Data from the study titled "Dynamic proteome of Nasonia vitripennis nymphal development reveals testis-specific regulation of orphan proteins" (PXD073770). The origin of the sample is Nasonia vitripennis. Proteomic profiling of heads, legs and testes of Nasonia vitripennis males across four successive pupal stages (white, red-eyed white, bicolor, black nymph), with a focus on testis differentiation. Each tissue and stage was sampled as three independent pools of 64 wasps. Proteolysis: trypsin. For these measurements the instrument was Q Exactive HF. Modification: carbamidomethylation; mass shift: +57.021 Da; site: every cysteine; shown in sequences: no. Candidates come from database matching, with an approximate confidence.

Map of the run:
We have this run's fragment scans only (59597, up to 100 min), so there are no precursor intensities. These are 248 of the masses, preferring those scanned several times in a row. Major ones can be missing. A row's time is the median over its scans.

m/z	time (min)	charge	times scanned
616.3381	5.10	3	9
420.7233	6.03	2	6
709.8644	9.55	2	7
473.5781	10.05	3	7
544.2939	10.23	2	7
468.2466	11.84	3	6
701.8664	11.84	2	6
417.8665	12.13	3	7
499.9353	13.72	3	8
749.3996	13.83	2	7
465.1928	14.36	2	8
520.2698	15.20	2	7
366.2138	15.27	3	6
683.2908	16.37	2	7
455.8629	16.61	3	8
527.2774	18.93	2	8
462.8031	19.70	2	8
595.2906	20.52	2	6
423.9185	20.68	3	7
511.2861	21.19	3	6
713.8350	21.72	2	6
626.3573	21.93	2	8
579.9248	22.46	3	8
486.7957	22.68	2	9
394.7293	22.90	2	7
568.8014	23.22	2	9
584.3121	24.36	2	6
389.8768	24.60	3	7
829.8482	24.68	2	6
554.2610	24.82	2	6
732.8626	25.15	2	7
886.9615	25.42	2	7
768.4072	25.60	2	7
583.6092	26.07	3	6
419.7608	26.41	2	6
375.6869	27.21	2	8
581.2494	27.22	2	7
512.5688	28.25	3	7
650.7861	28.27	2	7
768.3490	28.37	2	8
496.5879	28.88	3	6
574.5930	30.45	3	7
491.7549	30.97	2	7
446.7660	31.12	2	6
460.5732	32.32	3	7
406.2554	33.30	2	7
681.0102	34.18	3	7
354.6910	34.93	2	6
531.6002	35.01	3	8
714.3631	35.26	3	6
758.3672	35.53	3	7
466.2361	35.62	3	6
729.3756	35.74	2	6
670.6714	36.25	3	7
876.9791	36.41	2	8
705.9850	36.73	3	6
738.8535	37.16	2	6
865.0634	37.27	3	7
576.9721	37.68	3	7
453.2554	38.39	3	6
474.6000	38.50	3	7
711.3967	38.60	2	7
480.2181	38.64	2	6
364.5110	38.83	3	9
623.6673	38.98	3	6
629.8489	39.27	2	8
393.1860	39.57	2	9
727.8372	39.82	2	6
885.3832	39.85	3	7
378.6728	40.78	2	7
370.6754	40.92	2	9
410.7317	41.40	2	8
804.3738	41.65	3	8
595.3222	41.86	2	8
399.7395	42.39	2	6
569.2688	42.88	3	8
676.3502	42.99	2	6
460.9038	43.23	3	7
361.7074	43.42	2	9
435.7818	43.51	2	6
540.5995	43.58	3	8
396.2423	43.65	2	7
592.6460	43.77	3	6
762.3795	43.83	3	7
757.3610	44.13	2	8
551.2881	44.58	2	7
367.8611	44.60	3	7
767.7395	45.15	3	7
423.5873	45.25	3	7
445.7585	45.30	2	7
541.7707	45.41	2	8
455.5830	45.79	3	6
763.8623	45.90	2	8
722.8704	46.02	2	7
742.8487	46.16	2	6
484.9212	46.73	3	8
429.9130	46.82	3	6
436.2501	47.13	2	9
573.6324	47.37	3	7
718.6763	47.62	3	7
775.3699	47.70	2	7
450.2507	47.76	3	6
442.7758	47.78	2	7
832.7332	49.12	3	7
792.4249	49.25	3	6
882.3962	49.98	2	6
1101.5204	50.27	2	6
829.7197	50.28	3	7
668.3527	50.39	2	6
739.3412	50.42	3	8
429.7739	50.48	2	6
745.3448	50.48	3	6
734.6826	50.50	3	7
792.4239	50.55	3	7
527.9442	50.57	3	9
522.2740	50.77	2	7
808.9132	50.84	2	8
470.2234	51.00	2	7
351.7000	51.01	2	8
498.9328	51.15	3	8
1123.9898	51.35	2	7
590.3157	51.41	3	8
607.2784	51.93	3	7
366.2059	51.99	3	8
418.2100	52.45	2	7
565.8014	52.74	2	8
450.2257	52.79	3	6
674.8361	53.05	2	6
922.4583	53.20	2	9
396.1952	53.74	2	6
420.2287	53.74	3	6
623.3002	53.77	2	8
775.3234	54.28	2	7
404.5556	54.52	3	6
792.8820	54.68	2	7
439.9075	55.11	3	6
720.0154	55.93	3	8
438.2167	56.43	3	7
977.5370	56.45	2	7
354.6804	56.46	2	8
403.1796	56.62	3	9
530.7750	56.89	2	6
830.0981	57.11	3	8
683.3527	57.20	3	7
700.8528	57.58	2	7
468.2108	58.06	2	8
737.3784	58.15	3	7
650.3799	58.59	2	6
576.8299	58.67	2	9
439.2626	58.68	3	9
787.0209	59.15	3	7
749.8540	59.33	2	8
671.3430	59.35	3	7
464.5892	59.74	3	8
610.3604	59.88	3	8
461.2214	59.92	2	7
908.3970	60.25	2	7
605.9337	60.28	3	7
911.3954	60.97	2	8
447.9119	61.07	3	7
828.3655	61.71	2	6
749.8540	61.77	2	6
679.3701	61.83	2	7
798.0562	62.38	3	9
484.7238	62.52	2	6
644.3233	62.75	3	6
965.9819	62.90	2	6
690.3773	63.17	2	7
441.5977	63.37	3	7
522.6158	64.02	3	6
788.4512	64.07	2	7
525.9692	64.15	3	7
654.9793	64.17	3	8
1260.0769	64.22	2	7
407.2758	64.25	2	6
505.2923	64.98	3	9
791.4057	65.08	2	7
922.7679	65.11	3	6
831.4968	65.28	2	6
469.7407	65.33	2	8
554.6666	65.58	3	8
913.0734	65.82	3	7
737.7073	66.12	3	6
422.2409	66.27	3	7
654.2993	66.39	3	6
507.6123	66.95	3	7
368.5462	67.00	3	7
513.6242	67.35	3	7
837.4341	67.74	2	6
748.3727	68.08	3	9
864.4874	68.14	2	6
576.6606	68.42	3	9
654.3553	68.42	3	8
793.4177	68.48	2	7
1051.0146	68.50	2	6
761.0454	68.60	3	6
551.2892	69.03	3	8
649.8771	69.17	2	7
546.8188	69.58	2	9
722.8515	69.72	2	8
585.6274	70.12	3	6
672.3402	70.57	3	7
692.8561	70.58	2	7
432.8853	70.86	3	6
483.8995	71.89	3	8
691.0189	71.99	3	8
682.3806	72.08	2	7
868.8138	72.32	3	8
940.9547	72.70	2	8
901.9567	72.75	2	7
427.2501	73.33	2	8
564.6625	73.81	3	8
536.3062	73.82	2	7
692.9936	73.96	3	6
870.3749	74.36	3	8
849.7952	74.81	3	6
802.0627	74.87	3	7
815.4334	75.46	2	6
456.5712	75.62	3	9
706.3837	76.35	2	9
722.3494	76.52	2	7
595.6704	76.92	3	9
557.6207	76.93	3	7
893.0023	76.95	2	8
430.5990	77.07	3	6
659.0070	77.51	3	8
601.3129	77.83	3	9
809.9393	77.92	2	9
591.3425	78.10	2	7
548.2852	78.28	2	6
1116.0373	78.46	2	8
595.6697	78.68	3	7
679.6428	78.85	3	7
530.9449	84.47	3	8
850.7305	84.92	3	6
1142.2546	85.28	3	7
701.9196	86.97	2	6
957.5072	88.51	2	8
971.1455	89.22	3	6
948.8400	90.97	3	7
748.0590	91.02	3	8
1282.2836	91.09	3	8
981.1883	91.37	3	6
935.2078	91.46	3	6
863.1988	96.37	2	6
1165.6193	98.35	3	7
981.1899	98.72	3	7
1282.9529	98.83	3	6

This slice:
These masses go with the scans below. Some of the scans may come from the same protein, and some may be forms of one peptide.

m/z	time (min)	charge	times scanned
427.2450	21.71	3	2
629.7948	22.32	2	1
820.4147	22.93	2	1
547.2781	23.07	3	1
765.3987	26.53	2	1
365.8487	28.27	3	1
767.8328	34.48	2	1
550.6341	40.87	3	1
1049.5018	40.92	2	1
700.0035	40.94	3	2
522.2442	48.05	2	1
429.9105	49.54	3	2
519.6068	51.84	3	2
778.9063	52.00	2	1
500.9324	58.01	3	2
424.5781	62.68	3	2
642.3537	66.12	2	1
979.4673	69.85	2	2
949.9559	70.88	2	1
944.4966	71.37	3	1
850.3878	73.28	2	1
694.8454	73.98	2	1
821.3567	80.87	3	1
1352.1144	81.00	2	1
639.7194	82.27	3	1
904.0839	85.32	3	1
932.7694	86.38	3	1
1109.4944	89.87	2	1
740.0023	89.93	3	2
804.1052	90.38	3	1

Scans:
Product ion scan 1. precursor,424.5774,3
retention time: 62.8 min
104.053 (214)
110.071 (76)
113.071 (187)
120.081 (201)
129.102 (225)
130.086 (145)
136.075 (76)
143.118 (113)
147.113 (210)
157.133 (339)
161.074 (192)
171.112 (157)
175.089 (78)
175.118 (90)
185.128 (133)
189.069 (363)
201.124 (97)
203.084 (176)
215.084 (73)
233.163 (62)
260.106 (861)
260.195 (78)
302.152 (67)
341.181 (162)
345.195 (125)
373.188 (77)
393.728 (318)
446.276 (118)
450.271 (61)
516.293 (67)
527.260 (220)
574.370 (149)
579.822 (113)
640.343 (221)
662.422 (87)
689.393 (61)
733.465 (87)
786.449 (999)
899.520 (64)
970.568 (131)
Peak annotations: 147.11: y1 +K, 260.20: y2 +I, 446.28: y3 +W, 574.37: y4 +K, 689.39: y5 +D, 786.45: y6 +P, 393.73: y6^2, 899.52: y7 +I, 450.27: y7^2, 970.57: y8 +A, 579.82: y10^2 +GM, 171.11: b2 +LG, 302.15: b3 +M, 373.19: b4 +A, 129.10: y1-H2O, 130.09: y1-NH3, 143.12: a2, 345.20: a4, 157.13: AI-CO internal, 161.07: GM-CO internal, 175.09: MA-CO internal, 185.13: AI internal, 189.07: GM internal, 203.08: MA internal, 260.11: GMA internal, 341.18: PDK internal, 527.26: PDKW internal, 640.34: PDKWI internal, 104.05: imm(M)
Peptide call: LGMAIPDKWIK
Match probability: 99%

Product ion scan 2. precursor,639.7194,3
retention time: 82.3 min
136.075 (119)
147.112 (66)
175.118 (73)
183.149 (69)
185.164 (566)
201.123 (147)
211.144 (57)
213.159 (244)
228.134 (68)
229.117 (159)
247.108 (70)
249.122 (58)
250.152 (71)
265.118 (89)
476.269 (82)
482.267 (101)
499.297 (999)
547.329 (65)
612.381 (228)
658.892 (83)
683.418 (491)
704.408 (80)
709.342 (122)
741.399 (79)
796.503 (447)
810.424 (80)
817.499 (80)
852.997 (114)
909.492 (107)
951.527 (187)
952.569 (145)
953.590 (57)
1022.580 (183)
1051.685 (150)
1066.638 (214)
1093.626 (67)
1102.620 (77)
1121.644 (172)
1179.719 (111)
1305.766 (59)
Peak annotations: 175.12: y1 +R, 499.30: y4 +PNI, 250.15: y4^2, 612.38: y5 +I, 683.42: y6 +A, 796.50: y7 +L, 1066.64: y10 +NGV, 1179.72: y11 +L, 658.89: y12^2 +H, 853.00: y15^2 +FLQ, 213.16: b2 +LV, 1022.58: b9, 1121.64: b10 +V, 1305.77: b12 +LA, 482.27: y4-NH3, 185.16: a2, 183.15: IP-CO internal, 211.14: IP internal, 228.13: LN internal
Peptide call: LVFLQHLNGVLAIPNIR
Match probability: 99%

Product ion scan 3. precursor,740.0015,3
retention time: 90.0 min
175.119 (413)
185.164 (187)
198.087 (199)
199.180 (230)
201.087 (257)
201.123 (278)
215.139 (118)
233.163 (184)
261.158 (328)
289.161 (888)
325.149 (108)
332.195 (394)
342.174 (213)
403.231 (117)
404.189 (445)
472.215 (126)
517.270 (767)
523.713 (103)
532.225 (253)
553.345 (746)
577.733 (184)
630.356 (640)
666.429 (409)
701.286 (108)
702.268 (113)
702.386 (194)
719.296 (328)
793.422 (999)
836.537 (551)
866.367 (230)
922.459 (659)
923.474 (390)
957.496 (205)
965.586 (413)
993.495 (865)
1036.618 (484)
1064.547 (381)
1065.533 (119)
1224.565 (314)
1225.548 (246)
Peak annotations: 175.12: y1 +R, 289.16: y2 +N, 404.19: y3 +D, 517.27: y4 +I, 630.36: y5 +L, 793.42: y6 +Y, 922.46: y7 +E, 993.50: y8 +A, 1064.55: y9 +A, 1224.57: y10 +C, 342.17: b3 +QNV, 719.30: b6 +FDD, 866.37: b7 +F, 325.15: b3-NH3, 472.22: b4-NH3, 701.29: b6-H2O, 702.27: b6-NH3, 201.09: AE internal
Peptide call: QNVFDDFQCAAEYLIDNR
Match probability: 99%

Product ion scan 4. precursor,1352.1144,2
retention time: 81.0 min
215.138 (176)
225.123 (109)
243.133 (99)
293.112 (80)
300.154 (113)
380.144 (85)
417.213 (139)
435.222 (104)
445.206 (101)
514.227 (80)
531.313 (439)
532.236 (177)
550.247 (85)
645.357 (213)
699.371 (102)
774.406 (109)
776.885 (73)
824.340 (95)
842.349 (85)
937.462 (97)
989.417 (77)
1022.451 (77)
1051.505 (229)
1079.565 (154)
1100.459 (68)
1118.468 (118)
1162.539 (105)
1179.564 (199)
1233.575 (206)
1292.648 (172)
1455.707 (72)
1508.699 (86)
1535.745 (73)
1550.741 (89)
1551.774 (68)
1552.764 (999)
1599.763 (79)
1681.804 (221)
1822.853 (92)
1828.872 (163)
Peak annotations: no assignments
Peptide call: no reliable match

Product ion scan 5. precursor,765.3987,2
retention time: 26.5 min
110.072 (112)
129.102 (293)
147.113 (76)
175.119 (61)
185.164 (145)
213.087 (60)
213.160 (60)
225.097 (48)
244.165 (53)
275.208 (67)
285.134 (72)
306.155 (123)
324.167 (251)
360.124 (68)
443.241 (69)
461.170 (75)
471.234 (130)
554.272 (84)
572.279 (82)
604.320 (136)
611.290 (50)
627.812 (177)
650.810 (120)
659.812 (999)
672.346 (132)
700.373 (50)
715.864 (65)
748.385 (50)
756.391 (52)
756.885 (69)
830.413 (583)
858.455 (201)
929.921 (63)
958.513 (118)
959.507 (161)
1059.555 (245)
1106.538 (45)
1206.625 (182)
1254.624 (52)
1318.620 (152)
Peak annotations: 175.12: y1 +R, 604.32: y5, 830.41: y7 +PE, 958.51: y8 +K, 1059.56: y9 +T, 1206.63: y10 +F, 672.35: y11^2 +H, 715.86: y12^2 +S, 324.17: b3 +VSH, 471.23: b4 +F, 572.28: b5 +T, 700.37: b6 +K, 306.16: b3-H2O, 554.27: b5-H2O, 443.24: a4, 756.39: precursor-H2O^2, 756.89: precursor-NH3^2, 225.10: SH internal, 285.13: HF internal, 110.07: imm(H)
Peptide call: VSHFTKPEPFANR
Match probability: 99%
Probably co-isolated: IVPDM(ox)TPEEVEKK/2 at m/z 765.89, with 147.11: y1, 213.16: b2, 275.21: y2, 858.46: y7, 959.51: y8, 1106.54: y9, 1318.62: y11

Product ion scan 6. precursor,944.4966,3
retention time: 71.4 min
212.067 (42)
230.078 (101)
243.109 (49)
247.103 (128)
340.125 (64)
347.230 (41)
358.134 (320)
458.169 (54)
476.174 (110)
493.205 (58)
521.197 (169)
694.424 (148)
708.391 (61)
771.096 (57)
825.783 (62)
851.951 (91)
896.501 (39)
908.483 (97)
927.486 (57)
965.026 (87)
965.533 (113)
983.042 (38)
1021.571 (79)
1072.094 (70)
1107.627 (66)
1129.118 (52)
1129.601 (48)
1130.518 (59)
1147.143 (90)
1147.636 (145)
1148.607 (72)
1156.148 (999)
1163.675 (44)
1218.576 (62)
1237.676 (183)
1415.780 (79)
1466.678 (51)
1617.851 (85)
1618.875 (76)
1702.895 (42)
Peak annotations: 347.23: y3 +SLK, 694.42: y6 +PLH, 1163.68: y10, 1415.78: y12 +HD, 708.39: y12^2, 1702.90: y15 +TAD, 851.95: y15^2, 908.48: y16^2 +L, 965.03: y17^2 +L, 1021.57: y18^2 +L, 1072.09: y19^2 +T, 1107.63: y20^2 +A, 1156.15: y21^2 +P, 1237.68: y22^2 +Y, 230.08: b3 +DGG, 358.13: b4 +Q, 521.20: b5 +Y, 1129.60: b11, 1147.14: y21-H2O^2, 1147.64: y21-NH3^2, 212.07: b3-H2O, 340.13: b4-H2O, 493.21: a5, 243.11: GGQ internal, 965.53: y17^2 isotope
Peptide call: DGGQYPATLLLTADHDDRVVPLHSLK
Match probability: 99%

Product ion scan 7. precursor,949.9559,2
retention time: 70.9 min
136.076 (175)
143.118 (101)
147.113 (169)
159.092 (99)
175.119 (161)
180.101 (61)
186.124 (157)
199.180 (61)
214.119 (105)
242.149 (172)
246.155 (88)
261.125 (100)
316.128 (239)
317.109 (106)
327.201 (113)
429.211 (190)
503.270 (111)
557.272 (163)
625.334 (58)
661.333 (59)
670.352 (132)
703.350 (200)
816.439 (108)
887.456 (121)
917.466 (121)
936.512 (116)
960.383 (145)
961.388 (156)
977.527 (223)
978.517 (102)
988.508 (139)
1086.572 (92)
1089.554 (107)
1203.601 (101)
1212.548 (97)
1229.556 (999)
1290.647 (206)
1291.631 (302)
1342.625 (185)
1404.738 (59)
Peak annotations: 147.11: y1 +K, 661.33: y6, 1229.56: y11, 1342.63: y12 +L, 316.13: b2 +WE, 429.21: b3 +L, 557.27: b4 +Q, 670.35: b5 +L, 1212.55: y11-NH3, 159.09: imm(W)
Peptide call: WELQLPQNNDGSCPIK
Match probability: 90%

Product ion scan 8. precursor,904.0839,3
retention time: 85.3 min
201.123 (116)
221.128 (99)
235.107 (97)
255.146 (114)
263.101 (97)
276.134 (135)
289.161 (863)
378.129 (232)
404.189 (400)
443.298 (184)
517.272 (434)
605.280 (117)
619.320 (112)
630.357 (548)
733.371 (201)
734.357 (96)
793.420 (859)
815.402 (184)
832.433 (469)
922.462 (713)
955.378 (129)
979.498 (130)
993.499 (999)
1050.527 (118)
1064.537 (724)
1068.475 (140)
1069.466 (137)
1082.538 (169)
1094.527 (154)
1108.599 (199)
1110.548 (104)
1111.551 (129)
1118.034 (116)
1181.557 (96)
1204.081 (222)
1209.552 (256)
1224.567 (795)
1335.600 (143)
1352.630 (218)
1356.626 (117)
Peak annotations: 289.16: y2 +NR, 404.19: y3 +D, 517.27: y4 +I, 630.36: y5 +L, 793.42: y6 +Y, 922.46: y7 +E, 993.50: y8 +A, 1064.54: y9 +A, 1224.57: y10 +C, 1352.63: y11 +Q, 619.32: b5, 832.43: b7 +NV, 979.50: b8 +F, 1094.53: b9 +D, 1209.55: b10 +D, 605.28: b10^2, 1356.63: b11 +F, 1335.60: y11-NH3, 815.40: b7-NH3, 221.13: a2, 1181.56: a10, 235.11: FD-CO internal, 263.10: FD internal, 276.13: FQ internal, 378.13: FDD internal
Peptide call: FTNKQNVFDDFQCAAEYLIDNR via the M+2 peak
Match probability: 98%

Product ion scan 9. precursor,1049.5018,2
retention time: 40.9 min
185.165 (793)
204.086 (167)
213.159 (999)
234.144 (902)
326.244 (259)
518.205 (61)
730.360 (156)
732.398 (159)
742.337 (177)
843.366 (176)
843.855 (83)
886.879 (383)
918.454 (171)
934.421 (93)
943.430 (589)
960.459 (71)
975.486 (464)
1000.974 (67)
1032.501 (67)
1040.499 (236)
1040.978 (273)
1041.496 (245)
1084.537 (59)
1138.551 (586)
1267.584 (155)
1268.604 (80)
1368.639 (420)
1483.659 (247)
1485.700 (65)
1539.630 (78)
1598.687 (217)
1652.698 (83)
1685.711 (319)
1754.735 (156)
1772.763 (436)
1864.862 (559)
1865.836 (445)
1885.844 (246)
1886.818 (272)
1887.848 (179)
Peak annotations: 234.14: y2 +SK, 732.40: y6, 918.45: y8 +GE, 975.49: y9 +G, 1138.55: y10 +Y, 1267.58: y11 +E, 1368.64: y12 +T, 1483.66: y13 +D, 742.34: y13^2, 1598.69: y14 +D, 1685.71: y15 +S, 843.37: y15^2, 1772.76: y16 +S, 886.88: y16^2, 1885.84: y17 +L, 943.43: y17^2, 213.16: b2 +VI, 326.24: b3 +L, 730.36: b7, 960.46: b9 +TE, 1864.86: b17, 1754.74: y16-H2O, 934.42: y17-H2O^2, 185.17: a2, 1040.50: precursor-H2O^2, 1040.98: precursor-NH3^2
Peptide call: VILSSDDTEYGGENRIDSK
Match probability: 99%

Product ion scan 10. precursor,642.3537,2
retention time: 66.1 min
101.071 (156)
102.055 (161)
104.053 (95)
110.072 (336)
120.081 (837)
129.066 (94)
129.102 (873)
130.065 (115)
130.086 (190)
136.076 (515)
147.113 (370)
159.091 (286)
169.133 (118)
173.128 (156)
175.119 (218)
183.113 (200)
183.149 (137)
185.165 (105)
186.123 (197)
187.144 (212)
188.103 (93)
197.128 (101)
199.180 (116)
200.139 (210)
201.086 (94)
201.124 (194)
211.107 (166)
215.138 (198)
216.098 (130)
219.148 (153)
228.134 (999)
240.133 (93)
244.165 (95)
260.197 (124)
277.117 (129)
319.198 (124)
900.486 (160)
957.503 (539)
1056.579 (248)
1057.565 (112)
Peak annotations: 147.11: y1 +K, 319.20: y3 +TA, 900.49: y8, 957.50: y9 +G, 1056.58: y10 +V, 228.13: b2 +LN, 129.10: y1-H2O, 130.09: y1-NH3, 201.12: y2-NH3, 211.11: b2-NH3, 200.14: a2, 187.14: LT-CO internal, 197.13: LT-H2O internal, 215.14: LT internal, 216.10: GGT internal, 120.08: imm(F), 136.08: imm(Y)
Peptide call: LNVGGTYFLTAK
Match probability: 90%

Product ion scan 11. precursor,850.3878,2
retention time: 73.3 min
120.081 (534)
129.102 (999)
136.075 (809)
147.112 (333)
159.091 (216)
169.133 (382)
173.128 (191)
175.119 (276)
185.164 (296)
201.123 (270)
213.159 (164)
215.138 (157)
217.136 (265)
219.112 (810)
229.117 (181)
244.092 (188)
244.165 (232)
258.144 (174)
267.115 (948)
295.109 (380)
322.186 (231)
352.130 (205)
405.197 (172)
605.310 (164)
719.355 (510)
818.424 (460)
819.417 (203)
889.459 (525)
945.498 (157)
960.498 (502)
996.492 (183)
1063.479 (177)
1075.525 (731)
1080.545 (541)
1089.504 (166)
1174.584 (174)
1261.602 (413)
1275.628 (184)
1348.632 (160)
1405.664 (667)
Peak annotations: 147.11: y1 +K, 405.20: y3 +EE, 605.31: y5 +SL, 719.36: y6 +N, 818.42: y7 +V, 889.46: y8 +A, 960.50: y9 +A, 1075.53: y10 +D, 1261.60: y11 +W, 1348.63: y12 +S, 1405.66: y13 +G, 295.11: b2 +YM, 352.13: b3 +G, 129.10: y1-H2O, 258.14: y2-H2O, 267.12: a2, 173.13: SL-CO internal, 201.12: SL internal, 136.08: imm(Y), 159.09: imm(W)
Peptide call: YMGSWDAAVNSLEEK
Match probability: 99%

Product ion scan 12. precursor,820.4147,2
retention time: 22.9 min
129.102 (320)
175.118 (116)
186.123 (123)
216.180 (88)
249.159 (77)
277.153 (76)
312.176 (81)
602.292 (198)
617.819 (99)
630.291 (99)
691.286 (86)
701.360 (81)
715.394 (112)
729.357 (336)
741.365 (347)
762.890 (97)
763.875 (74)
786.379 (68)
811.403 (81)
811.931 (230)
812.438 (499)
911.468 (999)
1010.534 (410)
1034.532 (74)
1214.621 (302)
Peak annotations: 175.12: y1 +R, 312.18: y2 +H, 741.37: y6, 911.47: y8 +GI, 1010.53: y9 +V, 617.82: y11^2 +SH, 763.88: y13^2 +YE, 277.15: b2 +IY, 630.29: b5 +ESH, 729.36: b6 +V, 786.38: b7 +G, 249.16: a2, 602.29: a5, 701.36: a6, 811.40: precursor-H2O^2
Peptide call: IYESHVGIATQEHR
Match probability: 99%

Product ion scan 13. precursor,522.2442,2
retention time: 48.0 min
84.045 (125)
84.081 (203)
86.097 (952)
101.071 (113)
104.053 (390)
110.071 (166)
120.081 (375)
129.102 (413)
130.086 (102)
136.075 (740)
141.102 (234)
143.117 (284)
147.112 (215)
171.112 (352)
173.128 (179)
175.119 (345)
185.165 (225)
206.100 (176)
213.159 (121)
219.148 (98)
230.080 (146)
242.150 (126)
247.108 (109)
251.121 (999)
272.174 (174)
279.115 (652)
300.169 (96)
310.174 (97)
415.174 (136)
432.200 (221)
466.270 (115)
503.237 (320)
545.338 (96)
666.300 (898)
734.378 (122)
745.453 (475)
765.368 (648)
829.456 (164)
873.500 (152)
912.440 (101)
Peak annotations: 175.12: y1 +R, 432.20: y3 +PC, 503.24: y4 +A, 666.30: y5 +Y, 765.37: y6 +V, 912.44: y7 +F, 279.12: b2 +MF, 415.17: y3-NH3, 251.12: a2, 104.05: imm(M), 120.08: imm(F), 136.08: imm(Y)
Peptide call: MFVYAPCR
Match probability: 99%

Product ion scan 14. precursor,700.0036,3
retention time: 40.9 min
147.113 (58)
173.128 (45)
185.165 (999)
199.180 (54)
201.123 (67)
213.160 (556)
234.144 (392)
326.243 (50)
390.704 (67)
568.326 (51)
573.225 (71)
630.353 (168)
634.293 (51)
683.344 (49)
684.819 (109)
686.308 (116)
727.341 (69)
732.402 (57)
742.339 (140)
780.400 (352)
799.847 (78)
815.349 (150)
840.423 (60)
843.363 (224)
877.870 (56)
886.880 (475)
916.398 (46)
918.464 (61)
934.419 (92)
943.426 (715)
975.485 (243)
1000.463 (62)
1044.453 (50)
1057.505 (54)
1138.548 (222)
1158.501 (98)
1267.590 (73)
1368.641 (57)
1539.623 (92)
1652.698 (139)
Same neutral mass as scan 9, at another charge and at about the same time. Recurring here: that scan's y9, y10, y11, y12, y13^2, y15^2, y16^2 and y17^2.
Peak annotations: 147.11: y1 +K, 234.14: y2 +S, 732.40: y6, 918.46: y8 +GE, 975.49: y9 +G, 1138.55: y10 +Y, 1267.59: y11 +E, 634.29: y11^2, 1368.64: y12 +T, 684.82: y12^2, 742.34: y13^2 +D, 799.85: y14^2 +D, 843.36: y15^2 +S, 886.88: y16^2 +S, 943.43: y17^2 +L, 213.16: b2 +VI, 326.24: b3 +L, 877.87: y16-H2O^2, 934.42: y17-H2O^2, 185.17: a2, 173.13: LS-CO internal, 201.12: LS internal
Peptide call: VILSSDDTEYGGENRIDSK
Match probability: 99%
Probably co-isolated: HGAFCLETQNYPDAVNHK/3 at m/z 700.99, with 573.23: b5, 683.34: y6, 686.31: b6, 780.40: y7, 815.35: b7, 916.40: b8, 1044.45: b9, 1057.51: y9, 1158.50: b10

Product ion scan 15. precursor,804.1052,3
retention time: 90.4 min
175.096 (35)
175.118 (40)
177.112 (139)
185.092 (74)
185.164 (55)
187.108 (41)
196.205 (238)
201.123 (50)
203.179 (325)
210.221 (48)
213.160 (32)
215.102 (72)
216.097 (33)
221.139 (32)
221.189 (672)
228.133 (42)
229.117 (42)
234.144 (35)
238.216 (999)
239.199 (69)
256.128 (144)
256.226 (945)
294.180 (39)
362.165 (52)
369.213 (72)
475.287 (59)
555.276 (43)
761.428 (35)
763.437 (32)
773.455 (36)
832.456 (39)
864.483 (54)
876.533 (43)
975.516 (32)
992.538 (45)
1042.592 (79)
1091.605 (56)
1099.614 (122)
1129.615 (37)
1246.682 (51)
Peak annotations: 294.18: y2 +FK, 763.44: y6, 864.48: y7 +T, 992.54: y8 +Q, 1091.61: y9 +V, 213.16: b2 +VI, 975.52: y8-NH3, 185.16: a2
Peptide call: VIDESTDILSFVVQTLNLEFK
Match probability: 90%

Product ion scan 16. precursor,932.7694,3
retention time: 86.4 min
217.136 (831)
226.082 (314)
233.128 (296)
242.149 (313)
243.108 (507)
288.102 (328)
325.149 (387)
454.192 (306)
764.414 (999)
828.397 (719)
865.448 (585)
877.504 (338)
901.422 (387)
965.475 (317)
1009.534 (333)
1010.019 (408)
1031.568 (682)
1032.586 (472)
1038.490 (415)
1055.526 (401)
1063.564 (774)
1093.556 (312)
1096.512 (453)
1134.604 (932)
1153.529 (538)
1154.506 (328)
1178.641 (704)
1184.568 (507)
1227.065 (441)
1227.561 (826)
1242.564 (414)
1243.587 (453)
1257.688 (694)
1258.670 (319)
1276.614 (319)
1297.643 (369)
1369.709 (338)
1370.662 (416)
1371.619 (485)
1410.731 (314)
Peak annotations: 865.45: y7, 1093.56: y9 +ID, 1369.71: y11 +YL, 1038.49: y17^2, 1153.53: y19^2 +DD, 1227.07: y20^2 +F, 1276.61: y21^2 +V, 243.11: b2 +QN, 226.08: b2-NH3, 325.15: b3-NH3, 1227.56: y20^2 isotope
Peptide call: QNVFDDFQCAAEYLIDNRYTSPK via the M+2 peak
Match probability: 90%

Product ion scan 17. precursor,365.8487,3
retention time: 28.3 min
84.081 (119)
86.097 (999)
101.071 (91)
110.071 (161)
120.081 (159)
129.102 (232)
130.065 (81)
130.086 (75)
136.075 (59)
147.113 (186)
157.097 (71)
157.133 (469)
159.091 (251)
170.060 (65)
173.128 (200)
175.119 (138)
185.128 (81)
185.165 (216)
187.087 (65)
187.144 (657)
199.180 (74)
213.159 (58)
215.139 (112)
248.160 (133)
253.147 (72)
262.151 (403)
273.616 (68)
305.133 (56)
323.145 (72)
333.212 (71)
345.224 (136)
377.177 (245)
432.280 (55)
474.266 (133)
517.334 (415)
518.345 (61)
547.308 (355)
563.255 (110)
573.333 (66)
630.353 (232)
Peak annotations: 175.12: y1 +R, 262.15: y2 +S, 377.18: y3 +D, 563.26: y4 +W, 323.15: b3 +GQH, 273.62: y4-NH3^2, 305.13: b3-H2O, 86.10: imm(L/I), 101.07: imm(Q), 110.07: imm(H), 159.09: imm(W)
Peptide call: GQHPLWDSR
Match probability: 99%
Probably co-isolated: VGVEGIR/2 at m/z 365.22, with 157.10: b2, 345.22: y3, 474.27: y4, 573.33: y5, 630.35: y6

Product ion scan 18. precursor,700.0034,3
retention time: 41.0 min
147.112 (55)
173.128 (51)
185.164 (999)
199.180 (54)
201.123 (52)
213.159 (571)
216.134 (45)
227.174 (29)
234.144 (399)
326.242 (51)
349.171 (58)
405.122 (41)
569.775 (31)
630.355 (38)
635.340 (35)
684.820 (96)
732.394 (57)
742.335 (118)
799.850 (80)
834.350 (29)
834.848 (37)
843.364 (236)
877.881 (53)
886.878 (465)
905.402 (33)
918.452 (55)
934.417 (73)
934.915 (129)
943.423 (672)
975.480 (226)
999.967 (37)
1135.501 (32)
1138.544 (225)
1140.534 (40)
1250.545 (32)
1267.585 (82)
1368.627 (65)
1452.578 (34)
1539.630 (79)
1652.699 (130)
The same precursor as scan 14 and at about the same time. Shared peaks include that scan's y11, y12, y12^2, y13^2, y14^2, y15^2, y16^2 and y17^2.
Peak annotations: 147.11: y1 +K, 234.14: y2 +S, 349.17: y3 +D, 732.39: y6 +NRI, 918.45: y8 +GE, 975.48: y9 +G, 1138.54: y10 +Y, 569.78: y10^2, 1267.59: y11 +E, 1368.63: y12 +T, 684.82: y12^2, 742.34: y13^2 +D, 799.85: y14^2 +D, 843.36: y15^2 +S, 886.88: y16^2 +S, 943.42: y17^2 +L, 999.97: y18^2 +I, 213.16: b2 +VI, 326.24: b3 +L, 216.13: y2-H2O, 834.35: y15-H2O^2, 834.85: y15-NH3^2, 877.88: y16-H2O^2, 934.42: y17-H2O^2, 934.92: y17-NH3^2, 185.16: a2, 173.13: LS-CO internal, 199.18: IL-CO internal, 201.12: LS internal, 227.17: IL internal, 405.12: SSDD internal
Peptide call: VILSSDDTEYGGENRIDSK
Match probability: 99%

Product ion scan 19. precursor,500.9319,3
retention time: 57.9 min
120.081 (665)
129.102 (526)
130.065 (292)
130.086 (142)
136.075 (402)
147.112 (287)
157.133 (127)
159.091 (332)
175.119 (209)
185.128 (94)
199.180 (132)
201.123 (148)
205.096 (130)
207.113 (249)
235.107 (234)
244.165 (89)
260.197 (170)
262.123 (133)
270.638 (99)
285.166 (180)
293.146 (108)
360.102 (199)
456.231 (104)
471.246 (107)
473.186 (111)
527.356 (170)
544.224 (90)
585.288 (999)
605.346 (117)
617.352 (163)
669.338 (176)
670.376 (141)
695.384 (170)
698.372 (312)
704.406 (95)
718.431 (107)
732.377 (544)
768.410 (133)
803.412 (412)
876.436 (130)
Peak annotations: 147.11: y1 +K, 260.20: y2 +L, 617.35: y5 +DEL, 732.38: y6 +D, 803.41: y7 +A, 285.17: b2 +RQ, 471.25: b3 +W, 585.29: b4 +N, 293.15: b4^2, 698.37: b5 +L, 129.10: y1-H2O, 130.09: y1-NH3, 670.38: a5, 157.13: LA-CO internal, 185.13: LA internal, 360.10: DDE internal, 473.19: DDEL internal, 159.09: imm(W)
Peptide call: RQWNLADDELLK
Match probability: 99%

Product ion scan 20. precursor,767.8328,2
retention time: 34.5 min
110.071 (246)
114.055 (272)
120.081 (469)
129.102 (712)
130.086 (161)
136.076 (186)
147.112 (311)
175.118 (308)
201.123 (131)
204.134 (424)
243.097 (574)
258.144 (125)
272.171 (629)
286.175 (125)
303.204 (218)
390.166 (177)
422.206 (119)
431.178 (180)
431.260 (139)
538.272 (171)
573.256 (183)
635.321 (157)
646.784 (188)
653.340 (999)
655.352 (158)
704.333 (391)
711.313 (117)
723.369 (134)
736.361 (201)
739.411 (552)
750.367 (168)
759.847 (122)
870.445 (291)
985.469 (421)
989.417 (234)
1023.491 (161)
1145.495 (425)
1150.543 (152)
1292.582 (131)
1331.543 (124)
Peak annotations: 147.11: y1 +K, 204.13: y2 +G, 303.20: y3 +V, 431.26: y4 +Q, 655.35: y6 +SH, 870.45: y8 +TN, 985.47: y9 +D, 1145.50: y10 +C, 573.26: y10^2, 1292.58: y11 +F, 646.78: y11^2, 711.31: y12^2 +E, 114.06: b1 +(ac)-A, 243.10: b2 +E, 390.17: b3 +F, 1331.54: b11, 129.10: y1-H2O, 130.09: y1-NH3, 286.18: y3-NH3, 110.07: imm(H), 120.08: imm(F)
Peptide call: (ac)-AEFCDTNSHQVGK
Match probability: 99%

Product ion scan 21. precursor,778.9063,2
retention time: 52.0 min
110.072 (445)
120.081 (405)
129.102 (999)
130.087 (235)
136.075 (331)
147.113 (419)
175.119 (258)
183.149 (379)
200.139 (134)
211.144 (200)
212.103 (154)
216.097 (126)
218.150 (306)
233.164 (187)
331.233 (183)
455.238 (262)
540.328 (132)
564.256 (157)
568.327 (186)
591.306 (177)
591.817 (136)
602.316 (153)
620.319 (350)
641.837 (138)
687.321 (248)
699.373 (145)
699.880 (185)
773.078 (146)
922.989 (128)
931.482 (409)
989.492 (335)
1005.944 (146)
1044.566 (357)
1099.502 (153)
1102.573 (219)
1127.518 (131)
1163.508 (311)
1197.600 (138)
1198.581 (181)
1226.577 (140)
Peak annotations: 147.11: y1 +K, 218.15: y2 +A, 331.23: y3 +I, 989.49: y9, 1102.57: y10 +I, 620.32: y11^2 +H, 455.24: b4, 568.33: b5 +I, 1127.52: b10, 564.26: b10^2, 1226.58: b11 +V, 129.10: y1-H2O, 130.09: y1-NH3, 200.14: y2-H2O, 540.33: a5, 1198.58: a11, 110.07: imm(H), 120.08: imm(F)
Peptide call: FGIHINEDNSVIAK
Match probability: 99%

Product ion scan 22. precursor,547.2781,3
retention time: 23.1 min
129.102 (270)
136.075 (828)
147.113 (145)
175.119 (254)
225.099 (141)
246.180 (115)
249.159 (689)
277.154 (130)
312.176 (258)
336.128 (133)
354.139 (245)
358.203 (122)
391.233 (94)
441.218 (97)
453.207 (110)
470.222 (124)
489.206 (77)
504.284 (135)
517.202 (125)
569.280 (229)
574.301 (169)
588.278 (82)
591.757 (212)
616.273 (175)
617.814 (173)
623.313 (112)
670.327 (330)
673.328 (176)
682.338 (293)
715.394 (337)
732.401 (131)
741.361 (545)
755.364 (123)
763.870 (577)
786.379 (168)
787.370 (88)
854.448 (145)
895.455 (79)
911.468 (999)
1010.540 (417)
Same neutral mass as scan 12, in a different charge state and at about the same time. Shared peaks include scan 12's b7, y1, y2, y6, y8, y9, y11^2 and y13^2.
Peak annotations: 175.12: y1 +R, 312.18: y2 +H, 441.22: y3 +E, 569.28: y4 +Q, 670.33: y5 +T, 741.36: y6 +A, 854.45: y7 +I, 911.47: y8 +G, 1010.54: y9 +V, 574.30: y10^2 +H, 617.81: y11^2 +S, 682.34: y12^2 +E, 763.87: y13^2 +Y, 277.15: b2 +IY, 786.38: b7, 673.33: y12-H2O^2, 755.36: y13-NH3^2, 249.16: a2, 225.10: SH internal, 336.13: ESH-H2O internal, 354.14: ESH internal, 453.21: ESHV internal, 517.20: YESH internal, 136.08: imm(Y)
Peptide call: IYESHVGIATQEHR
Match probability: 99%

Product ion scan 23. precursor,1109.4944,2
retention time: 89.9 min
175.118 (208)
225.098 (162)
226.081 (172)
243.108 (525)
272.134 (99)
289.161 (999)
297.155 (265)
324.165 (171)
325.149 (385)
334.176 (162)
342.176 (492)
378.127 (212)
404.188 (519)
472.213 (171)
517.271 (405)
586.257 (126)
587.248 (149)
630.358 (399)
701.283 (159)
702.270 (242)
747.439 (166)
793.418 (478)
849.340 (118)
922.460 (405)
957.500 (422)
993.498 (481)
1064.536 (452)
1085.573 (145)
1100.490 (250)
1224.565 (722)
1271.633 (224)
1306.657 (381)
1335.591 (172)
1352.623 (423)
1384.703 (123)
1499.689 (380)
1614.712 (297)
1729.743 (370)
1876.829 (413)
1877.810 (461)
The same neutral mass as scan 3, at another charge and at about the same time. Recurring here: that scan's y3, y4, y5, y6, y7, y8, y9 and y10.
Peak annotations: 175.12: y1 +R, 289.16: y2 +N, 404.19: y3 +D, 517.27: y4 +I, 630.36: y5 +L, 793.42: y6 +Y, 922.46: y7 +E, 993.50: y8 +A, 1064.54: y9 +A, 1224.57: y10 +C, 1352.62: y11 +Q, 1499.69: y12 +F, 1614.71: y13 +D, 1729.74: y14 +D, 243.11: b2 +QN, 342.18: b3 +V, 272.13: y2-NH3, 1335.59: y11-NH3, 225.10: b2-H2O, 226.08: b2-NH3, 324.17: b3-H2O, 325.15: b3-NH3, 472.21: b4-NH3, 586.26: b5-H2O, 587.25: b5-NH3, 701.28: b6-H2O, 702.27: b6-NH3, 849.34: b7-NH3, 1100.49: precursor-H2O^2, 378.13: FDD internal
Peptide call: QNVFDDFQCAAEYLIDNR
Match probability: 99%

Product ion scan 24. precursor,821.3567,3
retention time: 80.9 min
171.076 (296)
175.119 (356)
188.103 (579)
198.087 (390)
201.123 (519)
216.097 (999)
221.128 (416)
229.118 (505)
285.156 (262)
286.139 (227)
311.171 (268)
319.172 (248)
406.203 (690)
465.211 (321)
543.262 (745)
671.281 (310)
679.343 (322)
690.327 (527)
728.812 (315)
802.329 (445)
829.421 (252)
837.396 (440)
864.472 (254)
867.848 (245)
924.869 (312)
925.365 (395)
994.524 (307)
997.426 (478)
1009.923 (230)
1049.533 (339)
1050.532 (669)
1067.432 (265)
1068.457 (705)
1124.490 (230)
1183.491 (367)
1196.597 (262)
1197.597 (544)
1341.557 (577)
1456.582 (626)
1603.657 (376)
Peak annotations: 175.12: y1 +R, 319.17: y3 +GS, 406.20: y4 +S, 543.26: y5 +H, 690.33: y6 +F, 837.40: y7 +F, 997.43: y8 +C, 1068.46: y9 +A, 1183.49: y10 +D, 1341.56: y12 +GT, 671.28: y12^2, 1456.58: y13 +D, 1603.66: y14 +F, 802.33: y14^2, 867.85: y15^2 +M, 924.87: y16^2 +N, 1009.92: y18^2 +GL, 1067.43: y19^2 +D, 216.10: b2 +NT, 198.09: b2-H2O, 311.17: b3-H2O, 188.10: a2, 201.12: LD-CO internal, 229.12: LD internal, 285.16: GLN internal, 286.14: LDG internal, 925.37: y16^2 isotope
Peptide call: NTLDGLNMFDGTDACFFHSGSR
Match probability: 99%

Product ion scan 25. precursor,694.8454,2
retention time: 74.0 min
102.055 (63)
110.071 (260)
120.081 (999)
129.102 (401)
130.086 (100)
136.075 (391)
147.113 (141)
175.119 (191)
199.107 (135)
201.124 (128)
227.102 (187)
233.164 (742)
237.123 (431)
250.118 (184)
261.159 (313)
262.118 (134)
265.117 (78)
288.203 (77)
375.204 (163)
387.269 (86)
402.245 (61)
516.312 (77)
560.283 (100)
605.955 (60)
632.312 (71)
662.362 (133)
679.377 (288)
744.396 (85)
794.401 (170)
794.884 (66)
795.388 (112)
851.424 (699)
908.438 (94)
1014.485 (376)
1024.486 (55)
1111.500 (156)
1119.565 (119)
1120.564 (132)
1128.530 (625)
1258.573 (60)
Peak annotations: 175.12: y1 +R, 288.20: y2 +L, 387.27: y3 +V, 516.31: y4 +E, 679.38: y5 +Y, 794.40: y6 +D, 851.42: y7 +G, 1014.49: y8 +Y, 1128.53: y9 +N, 261.16: b2 +LF, 375.20: b3 +N, 1111.50: y9-NH3, 1258.57: y10-NH3, 233.16: a2, 262.12: FN internal, 102.06: imm(E), 120.08: imm(F), 136.08: imm(Y)
Peptide call: LFNYGDYEVLR
Match probability: 99%

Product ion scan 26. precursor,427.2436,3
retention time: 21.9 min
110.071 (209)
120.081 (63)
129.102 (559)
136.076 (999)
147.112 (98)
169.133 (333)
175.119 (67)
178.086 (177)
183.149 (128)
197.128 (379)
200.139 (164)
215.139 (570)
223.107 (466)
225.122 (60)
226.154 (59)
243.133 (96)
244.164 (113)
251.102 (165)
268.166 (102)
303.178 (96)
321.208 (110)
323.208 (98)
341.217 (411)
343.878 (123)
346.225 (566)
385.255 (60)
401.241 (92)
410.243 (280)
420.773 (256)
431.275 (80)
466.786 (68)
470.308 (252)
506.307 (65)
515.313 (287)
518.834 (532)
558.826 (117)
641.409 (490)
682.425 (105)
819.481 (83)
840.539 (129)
Peak annotations: 147.11: y1 +K, 244.16: y2 +P, 341.22: y3 +P, 682.43: y6 +NVK, 819.48: y7 +H, 410.24: y7^2, 466.79: y8^2 +L, 515.31: y9^2 +P, 343.88: y9^3, 558.83: y10^2 +S, 251.10: b2 +YS, 129.10: y1-H2O, 226.15: y2-H2O, 323.21: y3-H2O, 223.11: a2, 110.07: imm(H), 136.08: imm(Y)
Peptide call: YSPLHNVKPPK
Match probability: 99%

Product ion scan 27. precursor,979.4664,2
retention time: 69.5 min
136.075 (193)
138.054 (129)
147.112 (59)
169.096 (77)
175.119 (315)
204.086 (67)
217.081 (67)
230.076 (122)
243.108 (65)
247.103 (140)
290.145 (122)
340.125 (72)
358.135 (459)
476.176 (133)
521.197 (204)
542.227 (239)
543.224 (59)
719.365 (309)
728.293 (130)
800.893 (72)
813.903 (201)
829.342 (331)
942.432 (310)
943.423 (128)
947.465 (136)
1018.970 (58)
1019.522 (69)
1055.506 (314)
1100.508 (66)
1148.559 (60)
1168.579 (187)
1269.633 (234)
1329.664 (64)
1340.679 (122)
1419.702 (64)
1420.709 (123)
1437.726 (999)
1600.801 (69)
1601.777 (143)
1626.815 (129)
Relative to scan 6, the neutral mass is about 873.55 Da lighter. Recurring here: that scan's b3, b4 and b5. Moved by the same mass, divided by the ion's charge: that scan's y12 to 542.23 (y4 here), y15 to 829.34 (y7 here), y21^2 to 719.37 (y13^2 here), y22^2 to 800.89 (y14^2 here).
Peak annotations: 175.12: y1 +R, 290.15: y2 +D, 542.23: y4 +HD, 728.29: y6 +AD, 829.34: y7 +T, 942.43: y8 +L, 1055.51: y9 +L, 1168.58: y10 +L, 1269.63: y11 +T, 1340.68: y12 +A, 1437.73: y13 +P, 719.37: y13^2, 1600.80: y14 +Y, 800.89: y14^2, 230.08: b3 +DGG, 358.14: b4 +Q, 521.20: b5 +Y, 1419.70: y13-H2O, 1420.71: y13-NH3, 340.13: b4-H2O, 169.10: PA internal, 243.11: GGQ internal, 136.08: imm(Y)
Peptide call: DGGQYPATLLLTADHDDR
Match probability: 99%

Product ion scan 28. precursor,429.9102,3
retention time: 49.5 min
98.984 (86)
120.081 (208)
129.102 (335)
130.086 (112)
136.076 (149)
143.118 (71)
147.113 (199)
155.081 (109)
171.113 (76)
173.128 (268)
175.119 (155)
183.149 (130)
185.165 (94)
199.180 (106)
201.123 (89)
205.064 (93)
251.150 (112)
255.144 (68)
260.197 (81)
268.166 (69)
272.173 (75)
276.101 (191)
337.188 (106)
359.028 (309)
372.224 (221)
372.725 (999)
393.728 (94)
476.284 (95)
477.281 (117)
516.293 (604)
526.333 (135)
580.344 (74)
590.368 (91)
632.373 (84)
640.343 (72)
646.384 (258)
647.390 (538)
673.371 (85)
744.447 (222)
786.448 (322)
Compared with scan 1, the neutral mass is about 16.00 Da heavier. Shared peaks include that scan's b2, y1, y2, y6 and y6^2.
Peak annotations: 147.11: y1 +K, 260.20: y2 +I, 786.45: y6, 393.73: y6^2, 171.11: b2 +LG, 129.10: y1-H2O, 130.09: y1-NH3, 477.28: y8-NH3^2, 143.12: a2
Peptide call: LGM(ox)AIPDKWIK
Match probability: 85%
Alternatives: something else - 15%

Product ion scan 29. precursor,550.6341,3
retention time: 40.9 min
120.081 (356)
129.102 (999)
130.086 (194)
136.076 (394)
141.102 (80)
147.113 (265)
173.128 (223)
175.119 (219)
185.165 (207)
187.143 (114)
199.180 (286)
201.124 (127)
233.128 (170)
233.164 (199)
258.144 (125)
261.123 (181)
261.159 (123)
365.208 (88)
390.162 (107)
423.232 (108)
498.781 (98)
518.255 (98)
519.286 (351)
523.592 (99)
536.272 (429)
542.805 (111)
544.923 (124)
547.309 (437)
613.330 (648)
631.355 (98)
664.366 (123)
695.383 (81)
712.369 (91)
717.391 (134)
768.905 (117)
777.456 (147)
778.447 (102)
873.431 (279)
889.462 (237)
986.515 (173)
Peak annotations: 147.11: y1 +K, 536.27: y4 +PYE, 664.37: y5 +K, 777.46: y6 +L, 519.29: y8^2 +PY, 712.37: y11^2 +DRD, 768.91: y12^2 +L, 613.33: b5, 129.10: y1-H2O, 130.09: y1-NH3, 258.14: y2-H2O, 518.26: y4-H2O, 199.18: a2, 233.13: PY-CO internal, 261.12: PY internal, 390.16: PYE internal, 136.08: imm(Y)
Peptide call: LLDRDPYLKPYEK
Match probability: 99%

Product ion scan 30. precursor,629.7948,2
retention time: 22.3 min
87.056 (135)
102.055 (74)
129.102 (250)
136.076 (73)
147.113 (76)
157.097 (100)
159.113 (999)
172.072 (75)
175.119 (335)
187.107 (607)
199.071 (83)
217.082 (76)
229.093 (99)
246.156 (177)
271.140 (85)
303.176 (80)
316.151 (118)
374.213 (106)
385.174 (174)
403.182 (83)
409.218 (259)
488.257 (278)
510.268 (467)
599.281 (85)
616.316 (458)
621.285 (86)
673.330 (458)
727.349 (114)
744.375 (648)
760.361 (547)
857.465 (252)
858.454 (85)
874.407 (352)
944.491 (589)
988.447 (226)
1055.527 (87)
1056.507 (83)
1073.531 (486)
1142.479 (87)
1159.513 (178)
Peak annotations: 175.12: y1 +R, 246.16: y2 +A, 409.22: y3 +Y, 510.27: y4 +T, 673.33: y5 +Y, 760.36: y6 +S, 874.41: y7 +N, 988.45: y8 +N, 1159.51: y10 +GN, 157.10: b2 +VG, 271.14: b3 +N, 1142.48: y10-NH3, 129.10: a2, 621.29: precursor-NH3^2, 87.06: imm(N), 136.08: imm(Y)
Peptide call: VGNNNSYTYAR
Match probability: 99%
Probably co-isolated: SVESLQQNAQR/2 at m/z 630.32, with 187.11: b2, 303.18: y2, 316.15: b3, 374.21: y3, 403.18: b4, 488.26: y4, 616.32: y5, 744.38: y6, 944.49: y8, 1073.53: y9

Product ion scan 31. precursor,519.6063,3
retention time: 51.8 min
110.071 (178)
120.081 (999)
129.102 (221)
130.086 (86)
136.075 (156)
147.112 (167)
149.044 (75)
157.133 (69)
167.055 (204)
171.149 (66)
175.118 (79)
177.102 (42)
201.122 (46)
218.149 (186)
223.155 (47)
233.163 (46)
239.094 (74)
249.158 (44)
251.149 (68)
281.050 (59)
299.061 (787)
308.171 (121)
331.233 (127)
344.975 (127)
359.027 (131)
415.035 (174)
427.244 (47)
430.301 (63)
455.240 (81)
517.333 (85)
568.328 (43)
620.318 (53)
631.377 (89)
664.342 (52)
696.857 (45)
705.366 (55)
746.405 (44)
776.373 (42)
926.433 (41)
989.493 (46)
The same neutral mass as scan 21, at another charge and at about the same time. The peaks in common include that scan's b4, b5, y1, y2, y3, y9 and y11^2.
Peak annotations: 147.11: y1 +K, 218.15: y2 +A, 331.23: y3 +I, 430.30: y4 +V, 517.33: y5 +S, 631.38: y6 +N, 746.41: y7 +D, 989.49: y9 +NE, 620.32: y11^2 +HI, 705.37: y13^2 +GI, 455.24: b4, 568.33: b5 +I, 926.43: b8 +NED, 129.10: y1-H2O, 130.09: y1-NH3, 201.12: y2-NH3, 177.10: a2, 427.24: a4, 223.16: IH-CO internal, 251.15: IH internal, 308.17: GIH internal, 110.07: imm(H), 120.08: imm(F)
Peptide call: FGIHINEDNSVIAK
Match probability: 99%

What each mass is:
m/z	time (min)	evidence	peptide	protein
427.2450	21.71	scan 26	YSPLHNVKPPK	Prolyl endopeptidase (A0A7M7LLY6)
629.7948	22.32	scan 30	VGNNNSYTYAR	1,4-alpha-glucan branching enzyme (A0A7M7H6I2)
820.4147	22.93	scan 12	IYESHVGIATQEHR	1,4-alpha-glucan branching enzyme (A0A7M7H6I2)
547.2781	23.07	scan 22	IYESHVGIATQEHR	1,4-alpha-glucan branching enzyme (A0A7M7H6I2)
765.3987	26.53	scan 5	VSHFTKPEPFANR	1,4-alpha-glucan branching enzyme (A0A7M7H6I2)
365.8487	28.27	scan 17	GQHPLWDSR	1,4-alpha-glucan branching enzyme (A0A7M7H6I2)
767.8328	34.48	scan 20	(ac)-AEFCDTNSHQVGK	BTB domain-containing protein (A0A7M7HDC5)
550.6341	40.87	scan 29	LLDRDPYLKPYEK	1,4-alpha-glucan branching enzyme (A0A7M7H6I2)
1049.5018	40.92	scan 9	VILSSDDTEYGGENRIDSK	1,4-alpha-glucan branching enzyme (A0A7M7H6I2)
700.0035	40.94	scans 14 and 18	VILSSDDTEYGGENRIDSK	1,4-alpha-glucan branching enzyme (A0A7M7H6I2)
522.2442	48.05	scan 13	MFVYAPCR	1,4-alpha-glucan branching enzyme (A0A7M7H6I2)
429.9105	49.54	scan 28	LGM(ox)AIPDKWIK	1,4-alpha-glucan branching enzyme (A0A7M7H6I2)
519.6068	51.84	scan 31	FGIHINEDNSVIAK	1,4-alpha-glucan branching enzyme (A0A7M7H6I2)
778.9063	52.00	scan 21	FGIHINEDNSVIAK	1,4-alpha-glucan branching enzyme (A0A7M7H6I2)
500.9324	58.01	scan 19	RQWNLADDELLK	1,4-alpha-glucan branching enzyme (A0A7M7H6I2)
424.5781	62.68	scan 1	LGMAIPDKWIK	1,4-alpha-glucan branching enzyme (A0A7M7H6I2)
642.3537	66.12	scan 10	LNVGGTYFLTAK	BTB domain-containing protein (A0A7M7HDC5)
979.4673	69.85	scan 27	DGGQYPATLLLTADHDDR	Prolyl endopeptidase (A0A7M7LLY6)
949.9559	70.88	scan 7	WELQLPQNNDGSCPIK	1,4-alpha-glucan branching enzyme (A0A7M7H6I2)
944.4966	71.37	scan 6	DGGQYPATLLLTADHDDRVVPLHSLK	Prolyl endopeptidase (A0A7M7LLY6)
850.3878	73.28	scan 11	YMGSWDAAVNSLEEK	1,4-alpha-glucan branching enzyme (A0A7M7H6I2)
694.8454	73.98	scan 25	LFNYGDYEVLR	1,4-alpha-glucan branching enzyme (A0A7M7H6I2)
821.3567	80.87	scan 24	NTLDGLNMFDGTDACFFHSGSR	1,4-alpha-glucan branching enzyme (A0A7M7H6I2)
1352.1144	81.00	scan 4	no label	-
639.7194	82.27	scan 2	LVFLQHLNGVLAIPNIR	Prolyl endopeptidase (A0A7M7LLY6)
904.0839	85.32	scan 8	FTNKQNVFDDFQCAAEYLIDNR via the M+2 peak	Prolyl endopeptidase (A0A7M7LLY6)
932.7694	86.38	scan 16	QNVFDDFQCAAEYLIDNRYTSPK via the M+2 peak	Prolyl endopeptidase (A0A7M7LLY6)
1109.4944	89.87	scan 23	QNVFDDFQCAAEYLIDNR	Prolyl endopeptidase (A0A7M7LLY6)
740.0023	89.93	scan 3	QNVFDDFQCAAEYLIDNR	Prolyl endopeptidase (A0A7M7LLY6)
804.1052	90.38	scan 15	VIDESTDILSFVVQTLNLEFK	Prolyl endopeptidase (A0A7M7LLY6)

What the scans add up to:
- Scans 1, 5, 7, 9, 11, 12, 13, 14, 17, 18, 19, 21, 22, 24, 25, 28, 29, 30 and 31: 14 peptides of 1,4-alpha-glucan branching enzyme (100118463, A0A7M7H6I2). These scans cover residues 21-33, 66-79, 112-127, 194-207, 290-331, 430-440, 549-571, 574-588, 643-674 and 678-685 of its 694 residues.
- Scans 2, 3, 6, 8, 15, 16, 23, 26 and 27: 8 peptides of Prolyl endopeptidase (A0A7M7LLY6). These scans cover residues 564-580, 595-621, 689-725 and 763-783 of its 783 residues.
- Scans 10 and 20: 2 peptides of BTB domain-containing protein (A0A7M7HDC5). These scans cover residues 2-14 and 29-40 of its 216 residues.